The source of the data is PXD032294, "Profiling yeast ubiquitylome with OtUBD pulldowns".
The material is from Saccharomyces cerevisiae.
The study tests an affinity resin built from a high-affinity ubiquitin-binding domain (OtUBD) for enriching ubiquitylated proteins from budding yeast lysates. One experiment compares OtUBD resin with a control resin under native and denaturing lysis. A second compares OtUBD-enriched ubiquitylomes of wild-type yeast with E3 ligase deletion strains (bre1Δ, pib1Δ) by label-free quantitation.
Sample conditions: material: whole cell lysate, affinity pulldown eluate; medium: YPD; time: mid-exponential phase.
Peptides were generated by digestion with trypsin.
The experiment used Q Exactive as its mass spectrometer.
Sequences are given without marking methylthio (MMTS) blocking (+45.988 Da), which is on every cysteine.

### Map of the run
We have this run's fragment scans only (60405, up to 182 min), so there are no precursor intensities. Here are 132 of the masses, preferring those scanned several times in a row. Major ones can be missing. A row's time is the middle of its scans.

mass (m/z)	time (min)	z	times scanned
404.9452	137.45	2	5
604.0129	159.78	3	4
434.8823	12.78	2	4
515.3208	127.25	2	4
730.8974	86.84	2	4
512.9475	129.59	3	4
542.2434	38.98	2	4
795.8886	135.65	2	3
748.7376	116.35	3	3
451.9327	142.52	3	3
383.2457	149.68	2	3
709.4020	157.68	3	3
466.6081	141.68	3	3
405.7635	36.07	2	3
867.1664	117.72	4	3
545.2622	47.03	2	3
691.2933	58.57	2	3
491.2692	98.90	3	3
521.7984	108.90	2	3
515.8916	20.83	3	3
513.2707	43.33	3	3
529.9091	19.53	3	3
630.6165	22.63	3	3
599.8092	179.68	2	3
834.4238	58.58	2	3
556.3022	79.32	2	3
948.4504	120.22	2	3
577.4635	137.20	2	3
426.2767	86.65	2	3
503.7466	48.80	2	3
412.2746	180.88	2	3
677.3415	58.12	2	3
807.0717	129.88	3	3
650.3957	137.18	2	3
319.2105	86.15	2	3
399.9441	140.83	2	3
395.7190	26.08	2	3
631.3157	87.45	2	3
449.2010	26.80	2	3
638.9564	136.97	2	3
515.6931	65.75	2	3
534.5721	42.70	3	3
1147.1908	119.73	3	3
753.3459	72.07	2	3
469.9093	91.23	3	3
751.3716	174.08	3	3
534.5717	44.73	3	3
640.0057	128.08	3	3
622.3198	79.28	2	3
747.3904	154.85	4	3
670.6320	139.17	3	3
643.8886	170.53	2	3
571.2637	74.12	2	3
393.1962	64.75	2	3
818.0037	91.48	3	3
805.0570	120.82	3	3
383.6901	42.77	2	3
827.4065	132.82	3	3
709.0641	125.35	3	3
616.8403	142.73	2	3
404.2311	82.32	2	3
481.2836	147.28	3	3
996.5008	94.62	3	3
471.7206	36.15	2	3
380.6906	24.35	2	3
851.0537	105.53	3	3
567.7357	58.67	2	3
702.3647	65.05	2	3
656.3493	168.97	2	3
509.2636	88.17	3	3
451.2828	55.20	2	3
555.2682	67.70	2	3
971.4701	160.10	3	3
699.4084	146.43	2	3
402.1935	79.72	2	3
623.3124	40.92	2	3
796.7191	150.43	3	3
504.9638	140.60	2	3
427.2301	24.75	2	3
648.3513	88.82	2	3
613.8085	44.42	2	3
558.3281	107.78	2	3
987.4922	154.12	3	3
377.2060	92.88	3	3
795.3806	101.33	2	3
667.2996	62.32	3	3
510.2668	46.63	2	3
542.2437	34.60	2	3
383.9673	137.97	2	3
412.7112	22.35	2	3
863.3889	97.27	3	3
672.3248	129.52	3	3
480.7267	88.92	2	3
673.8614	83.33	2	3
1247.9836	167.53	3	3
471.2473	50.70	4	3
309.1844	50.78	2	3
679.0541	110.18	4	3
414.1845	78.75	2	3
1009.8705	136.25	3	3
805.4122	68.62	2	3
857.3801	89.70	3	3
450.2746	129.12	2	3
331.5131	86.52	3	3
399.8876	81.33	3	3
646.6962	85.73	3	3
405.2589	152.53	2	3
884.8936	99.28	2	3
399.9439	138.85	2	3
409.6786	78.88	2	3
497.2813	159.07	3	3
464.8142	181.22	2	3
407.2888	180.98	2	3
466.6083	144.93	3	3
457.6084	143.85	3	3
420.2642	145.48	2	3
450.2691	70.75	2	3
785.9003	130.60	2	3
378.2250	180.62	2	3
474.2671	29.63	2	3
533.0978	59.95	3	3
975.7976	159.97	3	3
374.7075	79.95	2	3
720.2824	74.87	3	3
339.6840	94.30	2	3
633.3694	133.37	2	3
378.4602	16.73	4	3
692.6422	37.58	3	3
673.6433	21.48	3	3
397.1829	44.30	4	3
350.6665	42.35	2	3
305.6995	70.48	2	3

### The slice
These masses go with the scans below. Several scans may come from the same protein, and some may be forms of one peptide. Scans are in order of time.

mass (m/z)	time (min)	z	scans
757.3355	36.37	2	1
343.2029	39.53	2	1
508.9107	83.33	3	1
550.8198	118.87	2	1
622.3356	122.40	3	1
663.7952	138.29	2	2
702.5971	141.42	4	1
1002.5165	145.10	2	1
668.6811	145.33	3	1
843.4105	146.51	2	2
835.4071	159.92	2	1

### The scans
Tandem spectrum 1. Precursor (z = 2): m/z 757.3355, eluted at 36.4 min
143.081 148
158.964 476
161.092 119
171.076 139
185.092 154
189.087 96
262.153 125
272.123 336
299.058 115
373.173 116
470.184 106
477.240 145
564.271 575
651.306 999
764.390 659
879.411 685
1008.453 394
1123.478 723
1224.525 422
Best hit: STTTDEDLSSSQSR
How sure: very high, 99%
Protein: DNA mismatch repair protein MSH6 (MSH6, Q03834)
Peak identities:
161.09  a2
171.08  b2-H2O
189.09  b2
262.15  y2
272.12  b3-H2O
373.17  b4-H2O
477.24  y4
564.27  y5
651.31  y6
764.39  y7
879.41  y8
1008.45  y9
1123.48  y10
1224.53  y11

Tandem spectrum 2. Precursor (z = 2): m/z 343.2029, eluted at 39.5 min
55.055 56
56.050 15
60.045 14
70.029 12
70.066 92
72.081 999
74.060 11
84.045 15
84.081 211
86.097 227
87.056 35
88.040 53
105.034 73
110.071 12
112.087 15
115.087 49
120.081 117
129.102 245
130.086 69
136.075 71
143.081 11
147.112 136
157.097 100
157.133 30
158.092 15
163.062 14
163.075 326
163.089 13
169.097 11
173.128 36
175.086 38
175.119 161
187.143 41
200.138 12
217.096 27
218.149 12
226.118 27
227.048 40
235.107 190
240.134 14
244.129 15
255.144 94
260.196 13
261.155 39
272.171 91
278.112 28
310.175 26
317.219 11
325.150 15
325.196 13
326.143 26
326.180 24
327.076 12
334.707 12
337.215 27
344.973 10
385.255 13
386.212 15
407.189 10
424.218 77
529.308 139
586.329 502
Best hit: VGGSLPR
How sure: very high, 99%
Protein: Protein NSG2 (NSG2, P53898)
Peak identities:
60.05  S immonium
70.07  P immonium
72.08  V immonium
86.10  L/I immonium
112.09  R-NH3 immonium
129.10  a2
157.10  b2
158.09  y1-NH3
175.12  y1
255.14  y2-NH3
272.17  y2
385.26  y3
529.31  y5
586.33  y6

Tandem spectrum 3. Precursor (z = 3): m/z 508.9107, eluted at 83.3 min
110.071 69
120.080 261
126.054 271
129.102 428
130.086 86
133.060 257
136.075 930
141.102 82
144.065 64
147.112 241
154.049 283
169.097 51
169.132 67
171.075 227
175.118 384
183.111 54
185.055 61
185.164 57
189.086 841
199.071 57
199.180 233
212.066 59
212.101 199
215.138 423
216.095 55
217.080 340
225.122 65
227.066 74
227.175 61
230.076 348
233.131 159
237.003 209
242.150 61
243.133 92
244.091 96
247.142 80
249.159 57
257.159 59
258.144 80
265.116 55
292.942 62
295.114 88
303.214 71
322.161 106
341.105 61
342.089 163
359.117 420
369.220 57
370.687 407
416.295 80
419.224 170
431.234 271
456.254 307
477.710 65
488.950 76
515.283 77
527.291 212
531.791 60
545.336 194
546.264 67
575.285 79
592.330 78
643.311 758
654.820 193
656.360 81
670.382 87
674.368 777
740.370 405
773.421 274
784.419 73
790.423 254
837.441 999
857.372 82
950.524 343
Best hit: SEDNEIYEELKR
How sure: very high, 99%
Protein: Protein NSG2 (NSG2, P53898)
Peak identities:
136.08  Y immonium
175.12  y1
189.09  a2
199.07  b2-H2O
217.08  b2
303.21  y2
341.11  int. EDN-H2O
359.12  int. EDN
416.30  y3
419.22  y6(2+)
545.34  y4
654.82  y10(2+)
837.44  y6
950.52  y7

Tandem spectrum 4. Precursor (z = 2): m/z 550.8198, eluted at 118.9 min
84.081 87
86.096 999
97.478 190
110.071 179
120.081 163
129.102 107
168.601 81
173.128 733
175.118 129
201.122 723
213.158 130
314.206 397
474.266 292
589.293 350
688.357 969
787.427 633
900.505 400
Best hit: SLLVVDELGR
How sure: very high, 99%
Protein: DNA mismatch repair protein MSH6 (MSH6, Q03834)
Peak identities:
86.10  L/I immonium
173.13  a2
175.12  y1
201.12  b2
213.16  int. LV
314.21  b3
474.27  y4
589.29  y5
688.36  y6
787.43  y7
900.51  y8

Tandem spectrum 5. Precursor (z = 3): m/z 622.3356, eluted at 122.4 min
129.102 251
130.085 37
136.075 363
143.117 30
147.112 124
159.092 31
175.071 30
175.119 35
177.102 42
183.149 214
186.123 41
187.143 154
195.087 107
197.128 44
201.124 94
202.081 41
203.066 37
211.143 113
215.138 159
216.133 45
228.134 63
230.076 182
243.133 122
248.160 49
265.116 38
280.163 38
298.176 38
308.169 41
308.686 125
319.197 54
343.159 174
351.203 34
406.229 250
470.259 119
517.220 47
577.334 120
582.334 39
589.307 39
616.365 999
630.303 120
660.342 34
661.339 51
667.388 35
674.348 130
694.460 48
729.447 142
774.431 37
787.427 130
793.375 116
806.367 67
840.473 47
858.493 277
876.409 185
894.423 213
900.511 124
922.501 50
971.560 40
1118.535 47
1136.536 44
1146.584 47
Best hit: DSGKEIYTIEIPISATK
How sure: very high, 99%
Protein: DNA mismatch repair protein MSH6 (MSH6, Q03834)
Peak identities:
129.10  y1-H2O
130.09  y1-NH3
136.08  Y immonium
147.11  y1
175.07  a2
183.15  int. IP-CO
186.12  int. GK
187.14  int. TI-CO
197.13  int. TI-H2O
201.12  int. IS
203.07  b2
211.14  int. IP
215.14  int. TI
243.13  int. EI
248.16  y2
265.12  int. YT
280.16  int. PIS-H2O
298.18  int. PIS
308.69  y6(2+)
319.20  y3
406.23  y4
470.26  int. PISAT
517.22  b5
616.37  y6
630.30  b6
729.45  y7
793.38  b7
840.47  y8-H2O
858.49  y8
876.41  b8-H2O
894.42  b8
1118.54  b10-H2O
1136.54  b10

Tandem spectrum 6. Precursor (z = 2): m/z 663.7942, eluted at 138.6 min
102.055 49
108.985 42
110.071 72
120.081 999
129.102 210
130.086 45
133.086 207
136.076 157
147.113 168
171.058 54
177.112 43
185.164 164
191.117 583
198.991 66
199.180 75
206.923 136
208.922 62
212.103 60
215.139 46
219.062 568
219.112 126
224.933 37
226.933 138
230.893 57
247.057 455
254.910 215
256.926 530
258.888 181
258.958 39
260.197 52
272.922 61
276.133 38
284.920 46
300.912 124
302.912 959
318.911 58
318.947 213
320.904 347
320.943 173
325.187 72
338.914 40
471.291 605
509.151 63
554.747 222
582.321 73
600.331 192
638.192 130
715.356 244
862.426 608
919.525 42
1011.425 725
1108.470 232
Best hit: AFPCFDEPNLK
How sure: very high, 99%
Protein: Aminopeptidase 2, mitochondrial (APE2, P32454) (or a close relative)
Peak identities:
102.06  E immonium
120.08  F immonium
129.10  y1-H2O
130.09  y1-NH3
147.11  y1
191.12  a2
212.10  int. PN
219.06  int. PC-CO
219.11  b2
247.06  int. PC
260.20  y2
325.19  int. PNL
471.29  y4
509.15  int. PCFD
554.75  y9(2+)
582.32  y5-H2O
600.33  y5
638.19  int. PCFDE
715.36  y6
862.43  y7
1011.43  y8
1108.47  y9

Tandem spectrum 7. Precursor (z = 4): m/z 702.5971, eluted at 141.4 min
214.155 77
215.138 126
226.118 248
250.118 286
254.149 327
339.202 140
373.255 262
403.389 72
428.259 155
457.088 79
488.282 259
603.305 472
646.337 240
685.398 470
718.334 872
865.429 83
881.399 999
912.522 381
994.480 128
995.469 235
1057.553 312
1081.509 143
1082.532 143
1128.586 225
Best hit: KSTESICSLTKPQLYSLYDDDVVR selected as M+1
How sure: high, 90%
Protein: Protein NSG2 (NSG2, P53898)
Peak identities:
215.14  int. LT
226.12  int. PQ
339.20  int. PQL
373.26  y3
488.28  y4
603.31  y5
646.34  b6
718.33  y6
881.40  y7
994.48  y8
1081.51  y9

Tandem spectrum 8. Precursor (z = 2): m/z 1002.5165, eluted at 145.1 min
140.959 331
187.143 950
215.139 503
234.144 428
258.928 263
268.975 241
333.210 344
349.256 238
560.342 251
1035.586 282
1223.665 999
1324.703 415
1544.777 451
Best hit: TLSASGYTSTTNFLNLVSK
How sure: high, 90%
Protein: Aminopeptidase 2, mitochondrial (APE2, P32454)
Peak identities:
187.14  a2
215.14  b2
234.14  y2
333.21  y3
560.34  y5
1035.59  y9
1223.67  y11
1324.70  y12
1544.78  y14

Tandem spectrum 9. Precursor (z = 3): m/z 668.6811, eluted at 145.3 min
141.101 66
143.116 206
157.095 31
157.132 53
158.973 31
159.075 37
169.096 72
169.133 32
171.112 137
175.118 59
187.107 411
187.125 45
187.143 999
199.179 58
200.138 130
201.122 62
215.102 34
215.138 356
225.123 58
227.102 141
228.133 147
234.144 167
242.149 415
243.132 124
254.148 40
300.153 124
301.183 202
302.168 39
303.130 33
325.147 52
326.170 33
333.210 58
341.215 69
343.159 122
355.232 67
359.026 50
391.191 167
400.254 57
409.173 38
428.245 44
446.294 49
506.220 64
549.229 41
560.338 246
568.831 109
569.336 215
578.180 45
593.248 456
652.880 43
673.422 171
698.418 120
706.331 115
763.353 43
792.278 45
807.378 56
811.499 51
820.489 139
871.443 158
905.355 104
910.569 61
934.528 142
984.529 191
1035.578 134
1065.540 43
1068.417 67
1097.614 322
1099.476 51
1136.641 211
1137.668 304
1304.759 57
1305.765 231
Same neutral mass as scan 8, in a different charge state and at about the same time. Shared peaks include scan 8's b2, y2, y3, y5 and y9.
Best hit: TLSASGYTSTTNFLNLVSK
How sure: very high, 99%
Protein: Aminopeptidase 2, mitochondrial (APE2, P32454)
Peak identities:
187.14  a2
215.14  b2
234.14  y2
302.17  b3
303.13  int. SASG
333.21  y3
341.22  int. LNL
409.17  int. SGYT
446.29  y4
560.34  y5
673.42  y6
763.35  b8-H2O
820.49  y7
934.53  y8
1035.58  y9

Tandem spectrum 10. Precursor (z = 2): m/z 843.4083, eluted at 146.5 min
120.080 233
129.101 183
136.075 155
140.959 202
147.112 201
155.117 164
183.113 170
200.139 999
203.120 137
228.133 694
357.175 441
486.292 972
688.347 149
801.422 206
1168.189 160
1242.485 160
Best hit: NIEFM(ox)SFLSDPIEK
How sure: high, 90%
Protein: 3',5'-cyclic-nucleotide phosphodiesterase 2 (PDE2, P06776)
Peak identities:
120.08  F immonium
129.10  y1-H2O
147.11  y1
200.14  a2
228.13  b2
357.18  b3
486.29  y4
688.35  y6
801.42  y7

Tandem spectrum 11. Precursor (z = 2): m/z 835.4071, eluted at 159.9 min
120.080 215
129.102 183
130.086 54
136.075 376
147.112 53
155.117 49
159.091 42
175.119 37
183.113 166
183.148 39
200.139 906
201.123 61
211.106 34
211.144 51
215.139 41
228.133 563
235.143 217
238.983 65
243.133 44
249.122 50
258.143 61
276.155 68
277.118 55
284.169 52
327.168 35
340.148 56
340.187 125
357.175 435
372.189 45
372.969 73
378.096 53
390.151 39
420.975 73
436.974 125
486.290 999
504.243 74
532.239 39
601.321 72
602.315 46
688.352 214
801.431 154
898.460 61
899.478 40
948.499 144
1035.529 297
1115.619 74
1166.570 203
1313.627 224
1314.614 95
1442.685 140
Compared with scan 10, the neutral mass is about 16.00 Da lighter. Shared peaks include scan 10's b2, b3, y1, y4, y6 and y7.
Best hit: NIEFMSFLSDPIEK
How sure: very high, 99%
Protein: 3',5'-cyclic-nucleotide phosphodiesterase 2 (PDE2, P06776)
Peak identities:
120.08  F immonium
129.10  y1-H2O
130.09  y1-NH3
147.11  y1
183.11  int. LS-H2O
183.15  int. PI-CO
200.14  a2
201.12  int. LS
211.11  b2-NH3
211.14  int. PI
215.14  int. IE-CO
228.13  b2
243.13  int. IE
249.12  int. EF-CO
258.14  y2-H2O
276.16  y2
277.12  int. EF
340.15  b3-NH3
340.19  int. PIE
357.18  b3
486.29  y4
504.24  b4
601.32  y5
688.35  y6
801.43  y7
948.50  y8
1035.53  y9
1166.57  y10
1442.69  y12

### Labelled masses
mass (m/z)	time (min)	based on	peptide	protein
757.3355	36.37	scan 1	STTTDEDLSSSQSR	MSH6
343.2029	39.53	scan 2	VGGSLPR	NSG2
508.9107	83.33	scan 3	SEDNEIYEELKR	NSG2
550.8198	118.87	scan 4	SLLVVDELGR	MSH6
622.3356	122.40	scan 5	DSGKEIYTIEIPISATK	MSH6
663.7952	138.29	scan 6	AFPCFDEPNLK	APE2 (or a close relative)
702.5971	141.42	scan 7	KSTESICSLTKPQLYSLYDDDVVR selected as M+1	NSG2
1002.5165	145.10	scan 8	TLSASGYTSTTNFLNLVSK	APE2
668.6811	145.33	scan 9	TLSASGYTSTTNFLNLVSK	APE2
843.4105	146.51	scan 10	NIEFM(ox)SFLSDPIEK	PDE2
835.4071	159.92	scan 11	NIEFMSFLSDPIEK	PDE2

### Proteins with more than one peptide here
- Scans 1, 4 and 5: 3 peptides of DNA mismatch repair protein MSH6 (MSH6, Q03834). These scans cover residues 120-133, 819-835 and 1056-1065 of its 1242 residues.
- Scans 2, 3 and 7: 3 peptides of Protein NSG2 (NSG2, P53898). These scans cover residues 11-46 and 71-77 of its 299 residues.
- Scans 6, 8 and 9: 2 peptides of Aminopeptidase 2, mitochondrial (APE2, P32454). These scans cover residues 235-245 and 658-676 of its 952 residues. 1 of the peptides could also come from a close relative.